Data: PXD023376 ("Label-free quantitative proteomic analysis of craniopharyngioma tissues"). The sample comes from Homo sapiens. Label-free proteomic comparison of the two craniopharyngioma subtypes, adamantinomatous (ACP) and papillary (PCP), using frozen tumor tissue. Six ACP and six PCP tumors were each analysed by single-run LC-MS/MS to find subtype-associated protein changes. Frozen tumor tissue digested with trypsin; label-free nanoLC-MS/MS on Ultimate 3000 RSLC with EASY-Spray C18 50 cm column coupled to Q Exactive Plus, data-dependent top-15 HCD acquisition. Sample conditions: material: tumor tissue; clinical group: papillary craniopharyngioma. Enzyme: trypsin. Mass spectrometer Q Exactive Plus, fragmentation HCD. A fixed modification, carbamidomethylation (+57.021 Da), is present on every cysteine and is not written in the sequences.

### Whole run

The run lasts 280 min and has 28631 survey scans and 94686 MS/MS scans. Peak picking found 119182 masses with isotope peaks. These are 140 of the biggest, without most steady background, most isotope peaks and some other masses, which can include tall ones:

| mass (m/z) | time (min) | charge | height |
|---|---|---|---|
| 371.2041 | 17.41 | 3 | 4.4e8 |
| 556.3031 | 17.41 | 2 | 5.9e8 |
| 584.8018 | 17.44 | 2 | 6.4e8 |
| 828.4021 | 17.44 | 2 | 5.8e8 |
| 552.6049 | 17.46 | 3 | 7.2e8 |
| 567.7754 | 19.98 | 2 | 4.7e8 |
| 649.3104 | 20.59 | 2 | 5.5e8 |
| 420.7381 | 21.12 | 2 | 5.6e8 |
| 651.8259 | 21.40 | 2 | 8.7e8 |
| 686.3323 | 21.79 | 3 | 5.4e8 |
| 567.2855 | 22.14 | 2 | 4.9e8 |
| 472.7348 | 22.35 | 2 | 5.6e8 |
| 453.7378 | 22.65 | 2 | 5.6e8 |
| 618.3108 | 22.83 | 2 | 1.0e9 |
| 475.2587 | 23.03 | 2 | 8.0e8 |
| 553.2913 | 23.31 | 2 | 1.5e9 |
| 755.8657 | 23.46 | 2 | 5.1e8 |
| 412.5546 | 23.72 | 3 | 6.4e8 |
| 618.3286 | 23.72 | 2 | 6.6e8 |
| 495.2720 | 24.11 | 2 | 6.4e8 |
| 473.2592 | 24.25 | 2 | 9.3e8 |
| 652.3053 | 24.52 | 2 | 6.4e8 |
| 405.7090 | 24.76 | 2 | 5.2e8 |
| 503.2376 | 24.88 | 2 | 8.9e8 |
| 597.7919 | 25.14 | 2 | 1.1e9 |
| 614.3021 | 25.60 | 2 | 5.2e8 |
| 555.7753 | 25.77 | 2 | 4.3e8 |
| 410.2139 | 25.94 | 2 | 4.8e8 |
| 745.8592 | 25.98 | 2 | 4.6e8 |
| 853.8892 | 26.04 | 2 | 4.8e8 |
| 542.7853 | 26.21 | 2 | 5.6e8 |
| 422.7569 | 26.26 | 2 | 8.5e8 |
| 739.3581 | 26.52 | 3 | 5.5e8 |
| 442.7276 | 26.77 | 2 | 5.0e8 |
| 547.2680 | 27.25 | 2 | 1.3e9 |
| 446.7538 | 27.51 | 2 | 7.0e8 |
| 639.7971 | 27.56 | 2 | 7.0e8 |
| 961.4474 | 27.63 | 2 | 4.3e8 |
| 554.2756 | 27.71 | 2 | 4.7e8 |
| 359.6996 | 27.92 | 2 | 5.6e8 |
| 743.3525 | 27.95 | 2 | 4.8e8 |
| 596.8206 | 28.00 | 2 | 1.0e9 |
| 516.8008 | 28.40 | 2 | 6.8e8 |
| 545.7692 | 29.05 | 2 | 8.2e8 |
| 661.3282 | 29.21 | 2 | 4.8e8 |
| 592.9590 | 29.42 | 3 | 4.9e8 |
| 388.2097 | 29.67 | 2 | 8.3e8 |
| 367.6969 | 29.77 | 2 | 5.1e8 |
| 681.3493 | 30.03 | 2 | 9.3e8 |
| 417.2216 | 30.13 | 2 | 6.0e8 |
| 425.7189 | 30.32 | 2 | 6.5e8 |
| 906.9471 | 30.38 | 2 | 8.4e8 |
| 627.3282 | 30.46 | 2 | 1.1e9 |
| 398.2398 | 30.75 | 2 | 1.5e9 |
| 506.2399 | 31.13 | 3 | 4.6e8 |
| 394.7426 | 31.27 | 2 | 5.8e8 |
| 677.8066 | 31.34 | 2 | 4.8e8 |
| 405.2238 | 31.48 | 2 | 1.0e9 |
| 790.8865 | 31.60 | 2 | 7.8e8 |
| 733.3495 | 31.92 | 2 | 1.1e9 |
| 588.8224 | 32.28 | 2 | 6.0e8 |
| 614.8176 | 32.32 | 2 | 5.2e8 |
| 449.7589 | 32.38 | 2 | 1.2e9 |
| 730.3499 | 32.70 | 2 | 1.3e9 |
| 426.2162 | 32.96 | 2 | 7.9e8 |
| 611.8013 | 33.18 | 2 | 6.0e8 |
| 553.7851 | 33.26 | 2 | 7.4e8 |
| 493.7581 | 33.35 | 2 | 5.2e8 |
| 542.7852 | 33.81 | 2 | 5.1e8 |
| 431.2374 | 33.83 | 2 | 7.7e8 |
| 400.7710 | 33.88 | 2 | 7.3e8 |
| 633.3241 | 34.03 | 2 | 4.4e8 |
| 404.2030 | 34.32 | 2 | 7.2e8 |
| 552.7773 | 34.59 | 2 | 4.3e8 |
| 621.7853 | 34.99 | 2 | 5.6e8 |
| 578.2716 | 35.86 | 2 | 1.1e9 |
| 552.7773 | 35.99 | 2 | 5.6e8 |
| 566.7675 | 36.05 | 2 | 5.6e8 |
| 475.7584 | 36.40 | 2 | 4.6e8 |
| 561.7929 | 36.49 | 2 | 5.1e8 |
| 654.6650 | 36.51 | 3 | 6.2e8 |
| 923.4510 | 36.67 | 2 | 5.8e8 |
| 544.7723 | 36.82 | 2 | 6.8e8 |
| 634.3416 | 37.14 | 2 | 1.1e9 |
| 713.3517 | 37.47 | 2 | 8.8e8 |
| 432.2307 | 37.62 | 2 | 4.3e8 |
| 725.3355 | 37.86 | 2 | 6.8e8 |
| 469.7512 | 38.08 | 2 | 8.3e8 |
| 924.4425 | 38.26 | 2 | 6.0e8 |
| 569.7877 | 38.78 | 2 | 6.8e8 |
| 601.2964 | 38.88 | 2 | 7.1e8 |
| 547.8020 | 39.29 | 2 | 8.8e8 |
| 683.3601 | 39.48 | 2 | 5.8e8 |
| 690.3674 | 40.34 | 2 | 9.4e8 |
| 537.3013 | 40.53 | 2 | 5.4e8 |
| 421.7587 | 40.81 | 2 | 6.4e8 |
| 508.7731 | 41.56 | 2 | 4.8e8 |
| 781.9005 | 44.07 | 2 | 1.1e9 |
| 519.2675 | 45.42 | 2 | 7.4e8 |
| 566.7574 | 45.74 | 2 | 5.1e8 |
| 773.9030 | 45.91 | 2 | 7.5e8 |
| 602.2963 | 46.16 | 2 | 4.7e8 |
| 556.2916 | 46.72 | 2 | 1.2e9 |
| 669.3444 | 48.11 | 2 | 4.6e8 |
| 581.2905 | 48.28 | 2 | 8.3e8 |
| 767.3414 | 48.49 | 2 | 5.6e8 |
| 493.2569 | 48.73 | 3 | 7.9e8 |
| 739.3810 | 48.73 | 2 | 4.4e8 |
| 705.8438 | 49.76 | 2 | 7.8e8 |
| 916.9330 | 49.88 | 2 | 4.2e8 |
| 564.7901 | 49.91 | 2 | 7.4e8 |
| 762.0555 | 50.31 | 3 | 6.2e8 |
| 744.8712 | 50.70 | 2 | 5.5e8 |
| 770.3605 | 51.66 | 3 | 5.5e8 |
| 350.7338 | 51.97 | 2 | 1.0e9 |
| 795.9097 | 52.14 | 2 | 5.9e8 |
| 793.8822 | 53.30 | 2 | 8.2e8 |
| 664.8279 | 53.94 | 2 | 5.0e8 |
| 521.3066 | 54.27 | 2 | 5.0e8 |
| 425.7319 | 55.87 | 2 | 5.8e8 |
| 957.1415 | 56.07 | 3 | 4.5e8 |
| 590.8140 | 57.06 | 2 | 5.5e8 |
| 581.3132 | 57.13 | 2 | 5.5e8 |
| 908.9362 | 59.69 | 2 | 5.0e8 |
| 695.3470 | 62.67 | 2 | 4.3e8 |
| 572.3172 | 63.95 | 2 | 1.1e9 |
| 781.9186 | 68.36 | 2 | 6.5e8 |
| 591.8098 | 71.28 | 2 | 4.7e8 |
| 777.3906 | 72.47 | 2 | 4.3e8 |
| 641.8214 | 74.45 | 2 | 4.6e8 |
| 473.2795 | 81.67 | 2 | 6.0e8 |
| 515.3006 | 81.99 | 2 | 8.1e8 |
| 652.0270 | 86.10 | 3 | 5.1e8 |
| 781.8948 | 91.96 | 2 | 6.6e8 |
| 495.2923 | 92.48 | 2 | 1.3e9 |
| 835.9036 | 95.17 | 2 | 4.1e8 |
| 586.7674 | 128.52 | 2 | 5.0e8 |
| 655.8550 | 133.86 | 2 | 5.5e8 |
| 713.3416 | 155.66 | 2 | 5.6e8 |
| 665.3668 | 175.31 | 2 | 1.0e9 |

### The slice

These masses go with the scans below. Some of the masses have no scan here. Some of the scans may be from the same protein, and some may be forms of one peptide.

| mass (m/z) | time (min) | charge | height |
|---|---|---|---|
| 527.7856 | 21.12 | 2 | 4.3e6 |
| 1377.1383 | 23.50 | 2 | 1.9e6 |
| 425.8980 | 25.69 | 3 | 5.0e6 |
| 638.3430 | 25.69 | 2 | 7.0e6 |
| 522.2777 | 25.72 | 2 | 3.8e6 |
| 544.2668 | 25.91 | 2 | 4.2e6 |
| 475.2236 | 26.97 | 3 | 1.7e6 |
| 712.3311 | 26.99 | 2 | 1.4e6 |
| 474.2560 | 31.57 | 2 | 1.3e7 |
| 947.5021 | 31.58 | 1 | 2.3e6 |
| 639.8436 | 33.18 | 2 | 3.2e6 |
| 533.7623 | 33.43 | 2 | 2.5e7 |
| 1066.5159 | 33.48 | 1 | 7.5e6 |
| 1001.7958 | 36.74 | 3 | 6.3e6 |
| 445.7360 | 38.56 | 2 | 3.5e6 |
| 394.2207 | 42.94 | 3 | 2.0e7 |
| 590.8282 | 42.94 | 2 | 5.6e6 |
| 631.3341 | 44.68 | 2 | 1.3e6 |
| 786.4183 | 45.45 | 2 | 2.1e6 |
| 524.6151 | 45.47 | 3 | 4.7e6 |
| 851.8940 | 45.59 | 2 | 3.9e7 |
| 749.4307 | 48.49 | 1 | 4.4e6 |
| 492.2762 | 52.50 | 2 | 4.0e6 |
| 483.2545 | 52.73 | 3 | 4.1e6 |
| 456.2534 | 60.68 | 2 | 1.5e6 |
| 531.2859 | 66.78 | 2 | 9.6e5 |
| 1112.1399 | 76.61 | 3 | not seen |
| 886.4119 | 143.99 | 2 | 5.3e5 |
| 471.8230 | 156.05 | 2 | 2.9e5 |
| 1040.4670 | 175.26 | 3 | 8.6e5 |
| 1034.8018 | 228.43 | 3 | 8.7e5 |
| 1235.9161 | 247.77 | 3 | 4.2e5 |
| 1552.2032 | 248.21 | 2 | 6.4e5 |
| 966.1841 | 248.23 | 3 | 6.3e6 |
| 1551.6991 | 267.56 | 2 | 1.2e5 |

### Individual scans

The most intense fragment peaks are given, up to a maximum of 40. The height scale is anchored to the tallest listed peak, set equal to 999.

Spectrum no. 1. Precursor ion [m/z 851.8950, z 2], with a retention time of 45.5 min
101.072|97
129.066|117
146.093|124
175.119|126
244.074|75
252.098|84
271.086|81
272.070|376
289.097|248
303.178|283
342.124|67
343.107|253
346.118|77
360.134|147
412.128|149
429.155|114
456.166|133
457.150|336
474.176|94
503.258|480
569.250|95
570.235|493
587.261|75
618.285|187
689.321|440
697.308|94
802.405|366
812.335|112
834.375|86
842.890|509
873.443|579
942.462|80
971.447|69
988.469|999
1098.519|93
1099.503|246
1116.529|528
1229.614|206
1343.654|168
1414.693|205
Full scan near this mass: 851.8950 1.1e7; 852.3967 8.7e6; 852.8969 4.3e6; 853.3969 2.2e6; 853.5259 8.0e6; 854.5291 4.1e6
Assignment: QCANLQN(deam)AIADAEQR
Confidence: 99%
Lower-ranked matches: -
Peak annotations:
- a1, 101.07
- y1, 175.12
- b2-H2O, 271.09
- b2-NH3, 272.07
- b2, 289.10
- y2, 303.18
- b3-H2O, 342.12
- b3-NH3, 343.11
- internal CAN, 346.12
- b3, 360.13
- b4-H2O, 456.17
- b4-NH3, 457.15
- b4, 474.18
- y4, 503.26
- b5-H2O, 569.25
- b5-NH3, 570.24
- b5, 587.26
- y5, 618.29
- y6, 689.32
- b6-H2O, 697.31
- y7, 802.41
- b7-H2O, 812.34
- precursor-H2O++, 842.89
- y8, 873.44
- y9-NH3, 971.45
- y9, 988.47
- y10-H2O, 1098.52
- y10-NH3, 1099.50
- y10, 1116.53
- y11, 1229.61
- y12, 1343.65
- y13, 1414.69

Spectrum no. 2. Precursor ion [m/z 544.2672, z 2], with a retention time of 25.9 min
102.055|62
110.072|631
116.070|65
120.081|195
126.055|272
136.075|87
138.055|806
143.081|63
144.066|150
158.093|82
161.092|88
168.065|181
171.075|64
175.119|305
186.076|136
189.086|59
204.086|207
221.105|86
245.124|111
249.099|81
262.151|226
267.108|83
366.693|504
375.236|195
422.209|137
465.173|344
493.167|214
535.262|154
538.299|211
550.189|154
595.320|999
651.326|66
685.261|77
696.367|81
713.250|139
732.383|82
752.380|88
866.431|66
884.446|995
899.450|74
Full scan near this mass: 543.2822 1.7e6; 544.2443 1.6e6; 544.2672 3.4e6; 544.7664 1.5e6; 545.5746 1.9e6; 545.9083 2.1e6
Assignment: TSFTSVSR and O-linked sugar of composition HexNAc1 (+203.079 Da), position not fixed by the fragments
Confidence: 90%
Lower-ranked matches: -
Peak annotations:
- imm. F, 120.08
- HexNAc fragment, 138.06
- HexNAc fragment, 144.07
- y1-NH3, 158.09
- a2, 161.09
- HexNAc-2H2O, 168.07
- b2-H2O, 171.08
- y1, 175.12
- HexNAc-H2O, 186.08
- b2, 189.09
- HexNAc, 204.09
- y2-NH3, 245.12
- y2, 262.15
- y6, 696.37
- Y0, 884.45

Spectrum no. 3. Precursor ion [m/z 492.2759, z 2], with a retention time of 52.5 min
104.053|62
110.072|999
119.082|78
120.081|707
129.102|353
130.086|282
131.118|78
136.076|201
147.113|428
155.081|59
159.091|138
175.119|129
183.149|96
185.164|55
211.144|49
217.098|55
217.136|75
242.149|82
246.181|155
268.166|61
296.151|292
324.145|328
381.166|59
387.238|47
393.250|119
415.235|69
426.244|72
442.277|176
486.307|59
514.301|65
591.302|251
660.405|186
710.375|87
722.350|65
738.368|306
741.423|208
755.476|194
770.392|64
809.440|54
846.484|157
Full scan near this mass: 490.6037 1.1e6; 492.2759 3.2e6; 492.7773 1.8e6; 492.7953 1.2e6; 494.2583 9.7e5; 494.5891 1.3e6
Assignment: HWGPIFVK
Confidence: 99%
Lower-ranked matches: -
Peak annotations:
- imm. H, 110.07
- imm. F, 120.08
- y1-H2O, 129.10
- y1-NH3, 130.09
- y1, 147.11
- internal GP, 155.08
- imm. W, 159.09
- internal PI-CO, 183.15
- internal PI, 211.14
- y2, 246.18
- internal GPI, 268.17
- b5++, 296.15
- b2, 324.15
- b3, 381.17
- y3, 393.25
- y7-NH3++, 415.24
- b5, 591.30
- y6, 660.41
- a6, 710.38
- b6, 738.37
- y7, 846.48

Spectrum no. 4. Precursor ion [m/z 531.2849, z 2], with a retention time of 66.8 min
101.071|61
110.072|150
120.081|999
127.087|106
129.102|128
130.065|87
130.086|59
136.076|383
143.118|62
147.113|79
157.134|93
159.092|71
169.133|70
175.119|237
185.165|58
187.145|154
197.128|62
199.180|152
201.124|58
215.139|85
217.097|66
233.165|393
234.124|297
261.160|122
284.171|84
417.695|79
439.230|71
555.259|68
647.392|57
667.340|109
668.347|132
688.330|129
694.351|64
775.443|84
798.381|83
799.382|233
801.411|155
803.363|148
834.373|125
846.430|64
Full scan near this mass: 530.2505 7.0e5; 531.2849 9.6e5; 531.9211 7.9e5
Assignment: FLICMLHK
Confidence: 99%
Lower-ranked matches: -
Peak annotations:
- imm. H, 110.07
- imm. F, 120.08
- y1-H2O, 129.10
- y1-NH3, 130.09
- y1, 147.11
- a2, 233.17
- b2, 261.16
- y2, 284.17
- y5, 688.33
- y6, 801.41

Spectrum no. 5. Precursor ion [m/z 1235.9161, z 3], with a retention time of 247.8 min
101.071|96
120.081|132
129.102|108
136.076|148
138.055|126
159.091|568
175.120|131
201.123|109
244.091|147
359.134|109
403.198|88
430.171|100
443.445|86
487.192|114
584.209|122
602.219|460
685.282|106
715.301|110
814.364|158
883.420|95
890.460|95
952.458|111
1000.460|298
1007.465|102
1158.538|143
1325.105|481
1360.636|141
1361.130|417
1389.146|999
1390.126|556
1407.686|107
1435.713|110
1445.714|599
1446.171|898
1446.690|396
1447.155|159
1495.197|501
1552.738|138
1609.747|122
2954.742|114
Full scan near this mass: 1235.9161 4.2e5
Assignment: DGWQDIVIGAPQYFDRDGEVGGAVYVYMNQQGR with an M+2 precursor
Confidence: 90%
Lower-ranked matches: -
Peak annotations:
- imm. Q, 101.07
- imm. F, 120.08
- imm. Y, 136.08
- imm. W, 159.09
- y1, 175.12
- internal QD, 244.09
- b3, 359.13
- internal WQD, 430.17
- b4, 487.19
- b5-H2O, 584.21
- b5, 602.22
- b6, 715.30
- b7, 814.36
- y9, 1158.54
- y23++, 1325.11
- y24++, 1360.64
- y24++ 13C, 1361.13
- y25++, 1389.15
- y27++, 1495.20

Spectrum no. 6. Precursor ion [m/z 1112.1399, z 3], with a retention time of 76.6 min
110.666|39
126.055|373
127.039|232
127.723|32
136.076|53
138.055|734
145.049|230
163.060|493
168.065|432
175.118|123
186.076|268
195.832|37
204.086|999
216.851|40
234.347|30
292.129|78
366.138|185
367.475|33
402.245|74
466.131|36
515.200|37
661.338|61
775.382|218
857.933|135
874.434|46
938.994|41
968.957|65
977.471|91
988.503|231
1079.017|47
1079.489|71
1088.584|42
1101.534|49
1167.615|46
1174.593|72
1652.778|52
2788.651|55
Assignment: YQTLN(HexNAc2Hex6)CSVNVNCVNIR with an M+2 precursor
Confidence: 90%
Lower-ranked matches: -
Peak annotations:
- imm. Y, 136.08
- HexNAc fragment, 138.06
- HexNAc-2H2O, 168.07
- y1, 175.12
- HexNAc-H2O, 186.08
- HexNAc, 204.09
- b2, 292.13
- HexHexNAc, 366.14
- y3, 402.25
- y5, 661.34
- y6, 775.38
- Y0++, 977.47
- y8, 988.50
- Y1++, 1079.02
- y10, 1174.59

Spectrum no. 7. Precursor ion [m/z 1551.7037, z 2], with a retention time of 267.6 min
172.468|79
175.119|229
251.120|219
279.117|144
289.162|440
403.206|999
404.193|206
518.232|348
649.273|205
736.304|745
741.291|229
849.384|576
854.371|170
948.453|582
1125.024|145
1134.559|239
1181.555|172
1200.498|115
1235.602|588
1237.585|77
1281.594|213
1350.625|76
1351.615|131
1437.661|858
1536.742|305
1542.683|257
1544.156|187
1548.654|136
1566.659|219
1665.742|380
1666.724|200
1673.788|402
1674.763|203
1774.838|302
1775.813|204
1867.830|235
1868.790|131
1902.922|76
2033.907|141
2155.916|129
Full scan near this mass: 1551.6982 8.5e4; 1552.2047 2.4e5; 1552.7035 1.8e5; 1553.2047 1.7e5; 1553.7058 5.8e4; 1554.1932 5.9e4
Assignment: MFFDAELSQMQTHVSDTSVVLSMDNNR
Confidence: 99%
Lower-ranked matches: -
Peak annotations:
- y1, 175.12
- a2, 251.12
- b2, 279.12
- y2, 289.16
- y3, 403.21
- y4, 518.23
- y5, 649.27
- y6, 736.30
- b6, 741.29
- y7, 849.38
- b7, 854.37
- y8, 948.45
- y20++, 1125.02
- y10, 1134.56
- y21++, 1181.56
- b10, 1200.50
- y11, 1235.60
- y22-NH3++, 1237.59
- y23++, 1281.59
- y12, 1350.63
- y13, 1437.66
- y14, 1536.74
- precursor-H2O++, 1542.68
- b13-H2O, 1548.65
- b13, 1566.66
- b14, 1665.74
- y15, 1673.79
- y16, 1774.84
- y17, 1902.92
- y18, 2033.91

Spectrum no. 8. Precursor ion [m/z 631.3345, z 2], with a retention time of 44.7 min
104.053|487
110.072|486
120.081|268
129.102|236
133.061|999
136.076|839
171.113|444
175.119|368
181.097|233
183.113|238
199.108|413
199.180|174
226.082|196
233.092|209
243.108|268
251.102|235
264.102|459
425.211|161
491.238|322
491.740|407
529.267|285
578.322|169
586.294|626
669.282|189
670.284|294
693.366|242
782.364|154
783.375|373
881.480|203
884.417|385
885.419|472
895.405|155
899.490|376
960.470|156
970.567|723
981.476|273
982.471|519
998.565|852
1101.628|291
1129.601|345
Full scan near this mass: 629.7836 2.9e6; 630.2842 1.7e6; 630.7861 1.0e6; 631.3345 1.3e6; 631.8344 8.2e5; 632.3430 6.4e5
Assignment: LGTIRPSSSVMN
Confidence: 70%
Lower-ranked matches: none of these (30%)
Peak annotations:
- imm. M, 104.05
- y1, 133.06
- b2, 171.11
- y2, 264.10
- b9-H2O, 881.48
- b9, 899.49
- a10, 970.57
- b10, 998.57
- b11, 1129.60

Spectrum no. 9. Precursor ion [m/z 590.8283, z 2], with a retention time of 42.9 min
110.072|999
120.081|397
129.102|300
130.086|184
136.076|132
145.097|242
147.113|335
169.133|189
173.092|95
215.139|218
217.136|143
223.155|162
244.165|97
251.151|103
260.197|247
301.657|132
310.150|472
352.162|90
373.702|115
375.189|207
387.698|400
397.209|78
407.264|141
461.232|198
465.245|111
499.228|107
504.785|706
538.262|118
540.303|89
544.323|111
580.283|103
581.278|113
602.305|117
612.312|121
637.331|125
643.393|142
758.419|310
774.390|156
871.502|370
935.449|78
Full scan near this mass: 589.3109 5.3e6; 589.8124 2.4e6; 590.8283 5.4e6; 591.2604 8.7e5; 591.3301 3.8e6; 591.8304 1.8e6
Assignment: TAHIDVHFLK
Confidence: 99%
Lower-ranked matches: -
Peak annotations:
- imm. H, 110.07
- imm. F, 120.08
- y1-H2O, 129.10
- y1-NH3, 130.09
- a2, 145.10
- y1, 147.11
- b2, 173.09
- internal HI-CO, 223.16
- internal HI, 251.15
- y2, 260.20
- b3, 310.15
- internal DVH, 352.16
- b7++, 387.70
- y3, 407.26
- b8++, 461.23
- internal HIDV, 465.25
- internal DVHF, 499.23
- y8++, 504.79
- b5, 538.26
- y9++, 540.30
- y4, 544.32
- b6, 637.33
- y5, 643.39
- y6, 758.42
- b7, 774.39
- y7, 871.50

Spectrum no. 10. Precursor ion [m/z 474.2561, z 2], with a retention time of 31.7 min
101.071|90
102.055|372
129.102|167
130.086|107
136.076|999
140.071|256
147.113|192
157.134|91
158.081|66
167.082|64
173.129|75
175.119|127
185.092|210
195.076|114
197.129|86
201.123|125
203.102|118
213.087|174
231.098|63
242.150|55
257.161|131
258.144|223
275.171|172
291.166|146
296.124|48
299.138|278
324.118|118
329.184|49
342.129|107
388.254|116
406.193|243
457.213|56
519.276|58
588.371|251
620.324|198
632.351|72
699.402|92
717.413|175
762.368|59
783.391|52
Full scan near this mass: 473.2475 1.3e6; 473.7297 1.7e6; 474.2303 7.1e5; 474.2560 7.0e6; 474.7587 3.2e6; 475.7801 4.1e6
Assignment: ETELSLQK
Confidence: 99%
Lower-ranked matches: -
Peak annotations:
- imm. Q, 101.07
- a1, 102.06
- y1-H2O, 129.10
- y1-NH3, 130.09
- y1, 147.11
- a2, 203.10
- b2-H2O, 213.09
- b2, 231.10
- y2-H2O, 257.16
- y2-NH3, 258.14
- y2, 275.17
- internal SLQ, 329.18
- b3-H2O, 342.13
- y3, 388.25
- y5, 588.37
- y6-H2O, 699.40
- y6, 717.41
- b7-H2O, 783.39

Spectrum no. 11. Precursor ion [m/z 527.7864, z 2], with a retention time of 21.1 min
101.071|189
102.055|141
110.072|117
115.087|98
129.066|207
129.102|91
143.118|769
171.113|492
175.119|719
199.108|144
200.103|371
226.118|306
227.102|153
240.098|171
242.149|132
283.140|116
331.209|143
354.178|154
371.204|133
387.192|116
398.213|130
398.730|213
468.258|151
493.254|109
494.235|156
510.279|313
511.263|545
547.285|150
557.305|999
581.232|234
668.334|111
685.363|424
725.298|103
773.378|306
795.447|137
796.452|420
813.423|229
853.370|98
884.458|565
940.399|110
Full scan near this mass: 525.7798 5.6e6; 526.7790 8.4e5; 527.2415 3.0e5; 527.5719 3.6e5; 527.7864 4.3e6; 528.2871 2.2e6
Assignment: AVAQQPEGVR
Confidence: 99%
Lower-ranked matches: -
Peak annotations:
- imm. Q, 101.07
- imm. E, 102.06
- a2, 143.12
- b2, 171.11
- y1, 175.12
- internal PE-CO, 199.11
- internal AQ, 200.10
- internal QP, 226.12
- internal PE, 227.10
- b3, 242.15
- y3, 331.21
- internal QQP, 354.18
- y7-H2O++, 398.21
- y5, 557.31
- y6-NH3, 668.33
- y6, 685.36
- y7, 813.42
- y8, 884.46

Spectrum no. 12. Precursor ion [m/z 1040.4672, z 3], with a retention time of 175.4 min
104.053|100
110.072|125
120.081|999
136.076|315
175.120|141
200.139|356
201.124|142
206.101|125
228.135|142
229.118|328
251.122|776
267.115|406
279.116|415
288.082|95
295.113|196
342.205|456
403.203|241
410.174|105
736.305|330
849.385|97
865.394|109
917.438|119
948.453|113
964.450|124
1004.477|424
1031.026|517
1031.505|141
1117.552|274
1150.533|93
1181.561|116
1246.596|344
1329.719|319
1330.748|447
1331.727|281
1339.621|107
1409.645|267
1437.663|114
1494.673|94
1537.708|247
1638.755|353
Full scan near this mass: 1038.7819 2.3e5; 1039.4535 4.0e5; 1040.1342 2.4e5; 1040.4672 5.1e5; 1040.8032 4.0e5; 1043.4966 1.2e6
Assignment: M(ox)FFDAELSQMQTHVSDTSVVLSMDNNR with an M+1 precursor
Confidence: 80%
Lower-ranked matches: none of these (20%)
Peak annotations:
- imm. M, 104.05
- imm. H, 110.07
- imm. F, 120.08
- y1, 175.12
- a2, 267.12
- b2, 295.11
- y3, 403.20
- internal FFD, 410.17
- y6, 736.31
- y7, 849.39
- y8, 948.45
- y10-NH3, 1117.55
- y21++, 1181.56
- y13, 1437.66

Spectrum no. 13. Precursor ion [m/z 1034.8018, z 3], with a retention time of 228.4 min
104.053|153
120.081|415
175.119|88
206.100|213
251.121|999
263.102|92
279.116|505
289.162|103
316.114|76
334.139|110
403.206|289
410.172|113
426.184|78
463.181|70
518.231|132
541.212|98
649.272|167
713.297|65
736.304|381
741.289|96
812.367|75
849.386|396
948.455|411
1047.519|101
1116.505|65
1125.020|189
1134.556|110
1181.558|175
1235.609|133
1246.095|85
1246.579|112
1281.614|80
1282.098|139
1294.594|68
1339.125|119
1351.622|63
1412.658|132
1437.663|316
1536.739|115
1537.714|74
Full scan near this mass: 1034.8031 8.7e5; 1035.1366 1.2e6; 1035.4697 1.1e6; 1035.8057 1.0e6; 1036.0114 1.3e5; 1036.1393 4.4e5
Same neutral mass as scan 7, at another charge, but 39 min earlier. Recurring here: scan 7's y8, y10, y11, y13, y14, y20++, y21++ and y23++.
Assignment: MFFDAELSQMQTHVSDTSVVLSMDNNR
Confidence: 99%
Lower-ranked matches: -
Peak annotations:
- imm. M, 104.05
- imm. F, 120.08
- y1, 175.12
- a2, 251.12
- internal FD, 263.10
- b2, 279.12
- y2, 289.16
- internal DAE, 316.11
- internal FDA, 334.14
- y3, 403.21
- internal FFD, 410.17
- b3, 426.18
- internal FDAE, 463.18
- y4, 518.23
- b4, 541.21
- y5, 649.27
- a6, 713.30
- y6, 736.30
- b6, 741.29
- y7, 849.39
- y8, 948.46
- y9, 1047.52
- y20-NH3++, 1116.51
- y20++, 1125.02
- y10, 1134.56
- y21++, 1181.56
- y11, 1235.61
- y22++, 1246.10
- y23++, 1281.61
- y24++, 1339.13
- y25++, 1412.66
- y13, 1437.66
- y14, 1536.74

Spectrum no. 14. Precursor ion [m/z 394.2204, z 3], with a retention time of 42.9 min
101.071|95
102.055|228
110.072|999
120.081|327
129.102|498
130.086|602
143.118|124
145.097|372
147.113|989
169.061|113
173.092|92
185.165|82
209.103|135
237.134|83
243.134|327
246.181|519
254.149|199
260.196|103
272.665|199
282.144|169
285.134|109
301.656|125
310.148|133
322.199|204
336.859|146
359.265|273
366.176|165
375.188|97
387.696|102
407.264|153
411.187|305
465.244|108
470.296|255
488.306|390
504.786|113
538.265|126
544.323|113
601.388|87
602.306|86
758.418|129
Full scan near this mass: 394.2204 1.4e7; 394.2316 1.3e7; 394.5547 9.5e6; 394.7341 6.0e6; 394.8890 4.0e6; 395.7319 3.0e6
The same neutral mass as scan 9, at another charge and at about the same time. The peaks in common include that scan's b5, b7++, y1, y2, y3, y4, y6 and y8++.
Assignment: TAHIDVHFLK
Confidence: 99%
Lower-ranked matches: -
Peak annotations:
- imm. H, 110.07
- imm. F, 120.08
- y1-H2O, 129.10
- y1-NH3, 130.09
- a2, 145.10
- y1, 147.11
- b2, 173.09
- internal AH, 209.10
- internal VH, 237.13
- y2, 260.20
- y4++, 272.67
- internal HF, 285.13
- b3, 310.15
- y5++, 322.20
- y8+++, 336.86
- internal HID, 366.18
- b7++, 387.70
- y3, 407.26
- internal HIDV, 465.24
- y8++, 504.79
- b5, 538.27
- y4, 544.32
- y6, 758.42

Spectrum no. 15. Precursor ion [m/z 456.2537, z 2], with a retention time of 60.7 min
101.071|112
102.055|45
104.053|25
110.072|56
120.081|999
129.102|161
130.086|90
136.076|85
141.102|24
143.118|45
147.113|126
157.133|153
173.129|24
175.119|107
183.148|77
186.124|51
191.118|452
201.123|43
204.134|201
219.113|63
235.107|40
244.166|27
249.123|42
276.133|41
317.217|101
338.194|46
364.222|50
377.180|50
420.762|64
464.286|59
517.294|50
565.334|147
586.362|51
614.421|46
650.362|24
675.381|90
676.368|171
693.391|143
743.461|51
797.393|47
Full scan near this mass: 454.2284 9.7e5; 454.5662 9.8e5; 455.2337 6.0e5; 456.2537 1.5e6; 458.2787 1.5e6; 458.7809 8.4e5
Assignment: AFQTFLGK
Confidence: 99%
Lower-ranked matches: -
Peak annotations:
- imm. Q, 101.07
- imm. F, 120.08
- y1-H2O, 129.10
- y1-NH3, 130.09
- y1, 147.11
- y2-H2O, 186.12
- a2, 191.12
- y2, 204.13
- b2, 219.11
- internal TF, 249.12
- internal FQ, 276.13
- y3, 317.22
- y6-H2O++, 338.19
- internal FQT, 377.18
- y4, 464.29
- y5, 565.33
- y6-H2O, 675.38
- y6-NH3, 676.37
- y6, 693.39

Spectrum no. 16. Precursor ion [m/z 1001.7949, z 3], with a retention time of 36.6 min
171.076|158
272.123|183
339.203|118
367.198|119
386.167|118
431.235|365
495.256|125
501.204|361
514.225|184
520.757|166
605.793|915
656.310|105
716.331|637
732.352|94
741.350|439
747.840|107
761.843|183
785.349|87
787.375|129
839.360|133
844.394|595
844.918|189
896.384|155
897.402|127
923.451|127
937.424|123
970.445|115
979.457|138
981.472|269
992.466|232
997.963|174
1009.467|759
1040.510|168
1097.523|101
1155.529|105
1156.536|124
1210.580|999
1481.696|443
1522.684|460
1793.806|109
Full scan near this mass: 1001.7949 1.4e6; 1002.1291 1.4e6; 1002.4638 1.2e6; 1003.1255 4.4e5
Assignment: no reliable match

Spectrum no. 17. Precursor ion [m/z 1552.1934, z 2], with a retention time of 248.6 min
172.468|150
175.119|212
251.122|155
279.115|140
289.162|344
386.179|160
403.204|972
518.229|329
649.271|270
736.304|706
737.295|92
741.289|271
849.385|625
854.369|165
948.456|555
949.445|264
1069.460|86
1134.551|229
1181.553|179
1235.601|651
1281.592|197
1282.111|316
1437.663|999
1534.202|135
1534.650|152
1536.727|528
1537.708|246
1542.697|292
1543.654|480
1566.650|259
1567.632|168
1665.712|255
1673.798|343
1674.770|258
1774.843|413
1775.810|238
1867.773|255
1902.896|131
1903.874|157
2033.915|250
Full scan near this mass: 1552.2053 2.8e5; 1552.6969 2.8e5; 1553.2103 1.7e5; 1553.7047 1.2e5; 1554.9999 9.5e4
Assignment: MFFDAELSQMQTHVSDTSVVLSMDNNR with an M+1 precursor
Confidence: 90%
Lower-ranked matches: -
Peak annotations:
- y1, 175.12
- a2, 251.12
- b2, 279.12
- y2, 289.16
- y3-NH3, 386.18
- y3, 403.20
- y4, 518.23
- y5, 649.27
- y6, 736.30
- b6, 741.29
- y7, 849.39
- b7, 854.37
- y8, 948.46
- b9, 1069.46
- y10, 1134.55
- y21++, 1181.55
- y11, 1235.60
- y23++, 1281.59
- y13, 1437.66
- y14, 1536.73
- precursor-H2O++, 1542.70
- b13, 1566.65
- b14, 1665.71
- y15, 1673.80
- y16, 1774.84
- b16, 1867.77
- y17, 1902.90
- y18, 2033.92

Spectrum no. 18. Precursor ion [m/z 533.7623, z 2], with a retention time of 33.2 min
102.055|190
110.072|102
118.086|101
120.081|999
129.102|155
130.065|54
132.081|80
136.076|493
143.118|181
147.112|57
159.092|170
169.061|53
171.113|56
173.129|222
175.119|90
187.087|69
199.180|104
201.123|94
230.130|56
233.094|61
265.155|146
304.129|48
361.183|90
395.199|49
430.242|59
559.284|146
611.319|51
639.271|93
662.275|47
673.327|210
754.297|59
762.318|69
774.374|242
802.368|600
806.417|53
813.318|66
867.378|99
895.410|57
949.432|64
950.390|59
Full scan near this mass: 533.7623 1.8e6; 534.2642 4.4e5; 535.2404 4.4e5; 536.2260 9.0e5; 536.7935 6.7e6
Assignment: RTTAENEFV
Confidence: 99%
Lower-ranked matches: -
Peak annotations:
- imm. E, 102.06
- y1, 118.09
- imm. F, 120.08
- y2, 265.16
- b4, 430.24
- b5, 559.28
- b6, 673.33
- a7, 774.37
- b7, 802.37
- b8, 949.43

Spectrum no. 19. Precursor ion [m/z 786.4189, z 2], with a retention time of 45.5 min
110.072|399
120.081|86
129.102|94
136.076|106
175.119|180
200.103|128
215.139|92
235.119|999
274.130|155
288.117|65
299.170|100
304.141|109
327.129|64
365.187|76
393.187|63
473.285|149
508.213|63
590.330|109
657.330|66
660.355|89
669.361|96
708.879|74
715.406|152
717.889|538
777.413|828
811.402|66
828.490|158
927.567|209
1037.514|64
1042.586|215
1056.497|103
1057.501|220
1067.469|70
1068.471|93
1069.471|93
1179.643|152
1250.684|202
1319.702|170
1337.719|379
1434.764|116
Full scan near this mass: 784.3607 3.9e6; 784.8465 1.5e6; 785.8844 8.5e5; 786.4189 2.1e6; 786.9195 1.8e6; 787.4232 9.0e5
Assignment: HPSAHDVILEGAGLR
Confidence: 99%
Lower-ranked matches: -
Peak annotations:
- imm. H, 110.07
- y1, 175.12
- b2, 235.12
- internal GAGL, 299.17
- b3-H2O, 304.14
- b4, 393.19
- y5, 473.29
- internal PSAHD, 508.21
- y11++, 590.33
- y13-H2O++, 660.36
- y13++, 669.36
- y14-H2O++, 708.88
- y7, 715.41
- y14++, 717.89
- precursor-H2O++, 777.41
- y8, 828.49
- y9, 927.57
- y10, 1042.59
- y11, 1179.64
- y12, 1250.68
- y13-H2O, 1319.70
- y13, 1337.72
- y14, 1434.76

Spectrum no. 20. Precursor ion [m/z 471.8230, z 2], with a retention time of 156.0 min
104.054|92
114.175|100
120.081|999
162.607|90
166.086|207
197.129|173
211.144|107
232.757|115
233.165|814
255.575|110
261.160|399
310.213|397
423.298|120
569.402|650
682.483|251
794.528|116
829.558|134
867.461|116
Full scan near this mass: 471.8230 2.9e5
Assignment: LFLPVILK
Confidence: 90%
Lower-ranked matches: -
Peak annotations:
- imm. F, 120.08
- internal PV, 197.13
- internal LP, 211.14
- a2, 233.17
- b2, 261.16
- internal LPV, 310.21
- internal LPVI, 423.30
- y5, 569.40
- y6, 682.48
- y7, 829.56

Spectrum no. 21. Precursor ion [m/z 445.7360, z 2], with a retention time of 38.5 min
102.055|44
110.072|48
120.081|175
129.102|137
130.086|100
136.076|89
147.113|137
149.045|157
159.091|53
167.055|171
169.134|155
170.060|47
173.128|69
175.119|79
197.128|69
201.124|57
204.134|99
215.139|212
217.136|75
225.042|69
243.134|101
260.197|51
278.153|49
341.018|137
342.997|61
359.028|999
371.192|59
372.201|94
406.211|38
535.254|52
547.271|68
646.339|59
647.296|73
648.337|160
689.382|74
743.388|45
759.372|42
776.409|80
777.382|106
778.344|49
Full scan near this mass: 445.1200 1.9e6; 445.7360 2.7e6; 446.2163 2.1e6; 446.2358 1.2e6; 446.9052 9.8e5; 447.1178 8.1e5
Assignment: LEIEQMK
Confidence: 98%
Lower-ranked matches: -
Peak annotations:
- imm. E, 102.06
- y1-H2O, 129.10
- y1-NH3, 130.09
- y1, 147.11
- a2, 215.14
- b2, 243.13
- y2, 278.15
- internal IEQ, 371.19
- y3, 406.21
- y4, 535.25
- y5, 648.34
- y6-H2O, 759.37
- y6, 777.38

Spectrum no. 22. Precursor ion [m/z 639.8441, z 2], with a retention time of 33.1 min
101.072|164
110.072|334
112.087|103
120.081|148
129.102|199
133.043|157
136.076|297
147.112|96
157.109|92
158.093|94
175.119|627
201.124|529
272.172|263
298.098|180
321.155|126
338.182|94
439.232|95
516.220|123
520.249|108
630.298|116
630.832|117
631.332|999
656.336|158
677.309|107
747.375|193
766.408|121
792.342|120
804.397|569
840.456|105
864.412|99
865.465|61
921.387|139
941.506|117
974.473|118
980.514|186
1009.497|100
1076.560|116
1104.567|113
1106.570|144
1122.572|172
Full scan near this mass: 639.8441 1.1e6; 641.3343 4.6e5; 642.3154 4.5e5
Assignment: ARLEGEIATYR
Confidence: 75%
Lower-ranked matches: RALEGEIATYR (15%)
These differ by one swap of neighbours.
Peak annotations (first sequence):
- imm. R-NH3, 112.09
- imm. Y, 136.08
- y1-H2O, 157.11
- y1-NH3, 158.09
- y1, 175.12
- y2-NH3, 321.16
- y2, 338.18
- y3, 439.23
- precursor-H2O++, 630.83
- precursor-NH3++, 631.33
- b6, 656.34
- b8, 840.46
- b9, 941.51
- b10, 1104.57

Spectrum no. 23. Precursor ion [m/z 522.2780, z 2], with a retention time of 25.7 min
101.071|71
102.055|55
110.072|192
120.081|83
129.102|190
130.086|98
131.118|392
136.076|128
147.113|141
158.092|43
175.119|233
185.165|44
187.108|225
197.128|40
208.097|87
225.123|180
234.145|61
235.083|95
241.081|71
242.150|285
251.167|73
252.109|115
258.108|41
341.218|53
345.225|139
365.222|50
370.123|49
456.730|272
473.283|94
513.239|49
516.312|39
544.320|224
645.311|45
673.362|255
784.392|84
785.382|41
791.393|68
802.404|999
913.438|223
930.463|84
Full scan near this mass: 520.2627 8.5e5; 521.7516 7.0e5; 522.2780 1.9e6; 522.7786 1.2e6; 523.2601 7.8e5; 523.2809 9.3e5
Assignment: LQEEAQGLR
Confidence: 99%
Lower-ranked matches: -
Peak annotations:
- imm. Q, 101.07
- imm. E, 102.06
- y1-NH3, 158.09
- y1, 175.12
- b2-NH3, 225.12
- b2, 242.15
- internal QE, 258.11
- y3, 345.23
- y8-H2O++, 456.73
- y4, 473.28
- y5, 544.32
- y6, 673.36
- y7-H2O, 784.39
- y7-NH3, 785.38
- y7, 802.40
- y8-NH3, 913.44
- y8, 930.46

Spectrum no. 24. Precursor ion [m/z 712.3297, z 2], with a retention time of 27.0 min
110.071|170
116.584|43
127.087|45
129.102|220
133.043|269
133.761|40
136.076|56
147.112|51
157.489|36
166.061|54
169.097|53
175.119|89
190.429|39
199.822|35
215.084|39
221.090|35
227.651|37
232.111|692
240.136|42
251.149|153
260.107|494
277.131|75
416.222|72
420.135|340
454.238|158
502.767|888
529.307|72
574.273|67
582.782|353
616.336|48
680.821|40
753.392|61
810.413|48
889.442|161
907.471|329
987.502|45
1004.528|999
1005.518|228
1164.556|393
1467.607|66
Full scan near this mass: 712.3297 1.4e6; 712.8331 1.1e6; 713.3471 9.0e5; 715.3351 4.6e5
Assignment: CVCPPGHSLGPSR
Confidence: 99%
Lower-ranked matches: -
Peak annotations:
- imm. H, 110.07
- a1, 133.04
- y1, 175.12
- a2, 232.11
- b2, 260.11
- y4, 416.22
- b3, 420.14
- y9++, 454.24
- y10++, 502.77
- y5, 529.31
- y11-NH3++, 574.27
- y11++, 582.78
- y6, 616.34
- y7, 753.39
- y8, 810.41
- y9, 907.47
- y10-NH3, 987.50
- y10, 1004.53
- y11, 1164.56

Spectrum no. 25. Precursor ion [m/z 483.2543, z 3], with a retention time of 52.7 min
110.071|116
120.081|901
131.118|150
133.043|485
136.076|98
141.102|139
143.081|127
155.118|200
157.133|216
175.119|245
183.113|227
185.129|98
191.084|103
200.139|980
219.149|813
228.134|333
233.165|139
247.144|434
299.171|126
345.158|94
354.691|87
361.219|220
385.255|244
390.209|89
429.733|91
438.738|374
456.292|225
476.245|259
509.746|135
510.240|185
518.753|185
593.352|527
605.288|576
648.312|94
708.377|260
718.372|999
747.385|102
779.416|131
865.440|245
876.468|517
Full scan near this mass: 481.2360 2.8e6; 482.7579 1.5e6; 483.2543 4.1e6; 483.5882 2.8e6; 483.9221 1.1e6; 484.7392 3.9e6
Assignment: NLALCPAN(deam)HAPLR
Confidence: 99%
Lower-ranked matches: -
Peak annotations:
- imm. H, 110.07
- imm. C(cam), 133.04
- y1, 175.12
- a2, 200.14
- b2, 228.13
- b3, 299.17
- internal ALC, 345.16
- y6++, 354.69
- y3, 385.26
- y7++, 390.21
- y8++, 438.74
- y4, 456.29
- y9-NH3++, 510.24
- y9++, 518.75
- y5, 593.35
- y6, 708.38
- y7, 779.42
- y8, 876.47

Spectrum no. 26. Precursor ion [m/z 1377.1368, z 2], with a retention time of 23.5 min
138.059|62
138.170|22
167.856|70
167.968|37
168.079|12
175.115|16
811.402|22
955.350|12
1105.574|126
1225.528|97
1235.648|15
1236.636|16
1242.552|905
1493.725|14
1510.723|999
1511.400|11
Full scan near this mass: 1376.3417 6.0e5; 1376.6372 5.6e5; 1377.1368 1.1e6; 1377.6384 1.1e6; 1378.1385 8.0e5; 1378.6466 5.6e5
Assignment: not identified

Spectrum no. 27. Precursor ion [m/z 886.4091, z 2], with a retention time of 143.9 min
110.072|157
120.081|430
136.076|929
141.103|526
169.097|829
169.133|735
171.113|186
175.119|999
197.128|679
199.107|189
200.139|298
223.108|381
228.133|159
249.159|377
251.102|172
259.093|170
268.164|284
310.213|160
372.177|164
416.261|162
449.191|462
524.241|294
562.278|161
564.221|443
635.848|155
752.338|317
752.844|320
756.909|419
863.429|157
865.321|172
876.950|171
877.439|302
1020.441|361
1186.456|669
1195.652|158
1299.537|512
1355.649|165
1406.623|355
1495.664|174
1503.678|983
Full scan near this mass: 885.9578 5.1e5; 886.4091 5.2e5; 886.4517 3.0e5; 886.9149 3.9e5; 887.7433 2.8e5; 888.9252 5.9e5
Assignment: IYPVLGTYWDN(deam)CNR
Confidence: 90%
Lower-ranked matches: IYPVLGTYWDNCN(deam)R (5%)
The peaks do not settle the modification site.
Peak annotations (first sequence):
- imm. Y, 136.08
- y1, 175.12
- a2, 249.16
- internal PVL, 310.21
- y3, 449.19
- y4, 564.22
- y6, 865.32
- y9, 1186.46
- y10, 1299.54
- y12, 1495.66

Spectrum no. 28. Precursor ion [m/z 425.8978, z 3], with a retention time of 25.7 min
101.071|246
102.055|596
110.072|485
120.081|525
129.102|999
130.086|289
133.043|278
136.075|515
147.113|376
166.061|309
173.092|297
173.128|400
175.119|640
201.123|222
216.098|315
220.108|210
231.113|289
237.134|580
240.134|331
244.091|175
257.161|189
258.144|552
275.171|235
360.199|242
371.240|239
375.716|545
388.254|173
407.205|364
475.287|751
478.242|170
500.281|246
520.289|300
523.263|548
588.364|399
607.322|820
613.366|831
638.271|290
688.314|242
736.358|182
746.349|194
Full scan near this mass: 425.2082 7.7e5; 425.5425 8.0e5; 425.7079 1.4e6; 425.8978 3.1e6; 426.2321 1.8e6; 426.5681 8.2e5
Compared with scan 10, the neutral mass is about 328.17 Da heavier. Shared peaks include that scan's y1, y2 and y3.
Assignment: AEKETELSLQK
Confidence: 99%
Lower-ranked matches: -
Peak annotations:
- imm. Q, 101.07
- imm. E, 102.06
- y1-H2O, 129.10
- y1-NH3, 130.09
- y1, 147.11
- a2, 173.09
- y2-H2O, 257.16
- y2-NH3, 258.14
- y2, 275.17
- y3, 388.25
- y4, 475.29
- b6, 688.31
Probable second peptide in the scan: RYGTCIYQGR, charge 3, m/z 425.21; its peaks: y1 175.12, y3 360.20, b4 478.24, y4 523.26, b5 638.27

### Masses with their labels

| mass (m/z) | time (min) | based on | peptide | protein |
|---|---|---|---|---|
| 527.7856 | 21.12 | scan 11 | AVAQQPEGVR | PROM2 |
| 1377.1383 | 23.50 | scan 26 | not assigned | - |
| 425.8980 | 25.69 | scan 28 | AEKETELSLQK | TRIM29 |
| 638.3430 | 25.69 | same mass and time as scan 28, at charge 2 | AEKETELSLQK | TRIM29 |
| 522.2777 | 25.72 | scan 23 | LQEEAQGLR | PROM2 |
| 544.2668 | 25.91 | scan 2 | TSFTSVSR with O-linked sugar of composition HexNAc1 (+203.079 Da); the site is not settled | KRT5 (or a close relative) |
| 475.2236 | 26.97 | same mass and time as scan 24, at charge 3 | CVCPPGHSLGPSR | LTBP3 |
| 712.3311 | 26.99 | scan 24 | CVCPPGHSLGPSR | LTBP3 |
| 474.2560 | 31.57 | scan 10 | ETELSLQK | TRIM29 |
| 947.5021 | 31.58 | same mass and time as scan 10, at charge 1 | ETELSLQK | TRIM29 |
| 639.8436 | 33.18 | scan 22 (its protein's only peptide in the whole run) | ARLEGEIATYR (uncertain) | KRT36 (or a close relative), if the peptide is right (rests on one peptide) |
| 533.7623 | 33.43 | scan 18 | RTTAENEFV | KRT5 (or a close relative) |
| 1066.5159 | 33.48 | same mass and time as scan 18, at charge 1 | RTTAENEFV | KRT5 (or a close relative) |
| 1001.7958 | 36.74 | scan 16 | not assigned | - |
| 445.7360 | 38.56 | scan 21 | LEIEQMK | COL5A1 |
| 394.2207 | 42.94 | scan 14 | TAHIDVHFLK | ITGA6 |
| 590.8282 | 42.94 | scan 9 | TAHIDVHFLK | ITGA6 |
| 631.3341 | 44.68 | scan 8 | LGTIRPSSSVMN (uncertain) | TINAGL1, if the peptide is right |
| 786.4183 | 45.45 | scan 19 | HPSAHDVILEGAGLR | LAMC2 |
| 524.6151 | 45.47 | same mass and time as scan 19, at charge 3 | HPSAHDVILEGAGLR | LAMC2 |
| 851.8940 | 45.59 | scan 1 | QCANLQN(deam)AIADAEQR | KRT5 (or a close relative) |
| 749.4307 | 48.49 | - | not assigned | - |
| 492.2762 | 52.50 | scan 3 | HWGPIFVK | STON2 |
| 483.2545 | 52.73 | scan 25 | NLALCPAN(deam)HAPLR | CTNNB1 |
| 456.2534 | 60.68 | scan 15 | AFQTFLGK | SLC2A9 |
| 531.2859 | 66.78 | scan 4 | FLICMLHK | SMARCA5 (or a close relative) |
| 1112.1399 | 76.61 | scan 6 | YQTLN(HexNAc2Hex6)CSVNVNCVNIR with an M+2 precursor | ITGA6 |
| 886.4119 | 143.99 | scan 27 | IYPVLGTYWDN(deam)CNR (site uncertain) | TINAGL1 |
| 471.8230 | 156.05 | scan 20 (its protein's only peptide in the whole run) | LFLPVILK | GXYLT2 (rests on one peptide) |
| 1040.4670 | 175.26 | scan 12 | M(ox)FFDAELSQMQTHVSDTSVVLSMDNNR with an M+1 precursor (uncertain) | KRT5 (or a close relative), if the peptide is right |
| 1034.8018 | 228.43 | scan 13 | MFFDAELSQMQTHVSDTSVVLSMDNNR | KRT5 (or a close relative) |
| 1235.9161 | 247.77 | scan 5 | DGWQDIVIGAPQYFDRDGEVGGAVYVYMNQQGR with an M+2 precursor | ITGA6 |
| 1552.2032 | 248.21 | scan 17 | MFFDAELSQMQTHVSDTSVVLSMDNNR with an M+1 precursor | KRT5 (or a close relative) |
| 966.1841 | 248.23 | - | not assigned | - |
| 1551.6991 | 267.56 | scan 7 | MFFDAELSQMQTHVSDTSVVLSMDNNR | KRT5 (or a close relative) |

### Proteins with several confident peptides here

- Scans 1, 2, 7, 13, 17 and 18: 4 peptides of Keratin, type II cytoskeletal 5 (KRT5, P13647). These scans cover residues 30-37, 265-273, 305-331 and 406-420 of its 590 residues. 1 of the peptides could also come from a close relative. Scan 12 may belong here too.
- Scans 5, 6, 9 and 14: 3 peptides of Integrin alpha-6 (ITGA6, P23229). These scans cover residues 367-399, 653-662 and 962-977 of its 1130 residues.
- Scans 10 and 28: 2 peptides of Tripartite motif-containing protein 29 (TRIM29, Q14134). These scans cover residues 265-275 of its 588 residues.
- Scans 11 and 23: 2 peptides of Prominin-2 (PROM2, Q8N271). These scans cover residues 376-385 and 658-666 of its 834 residues.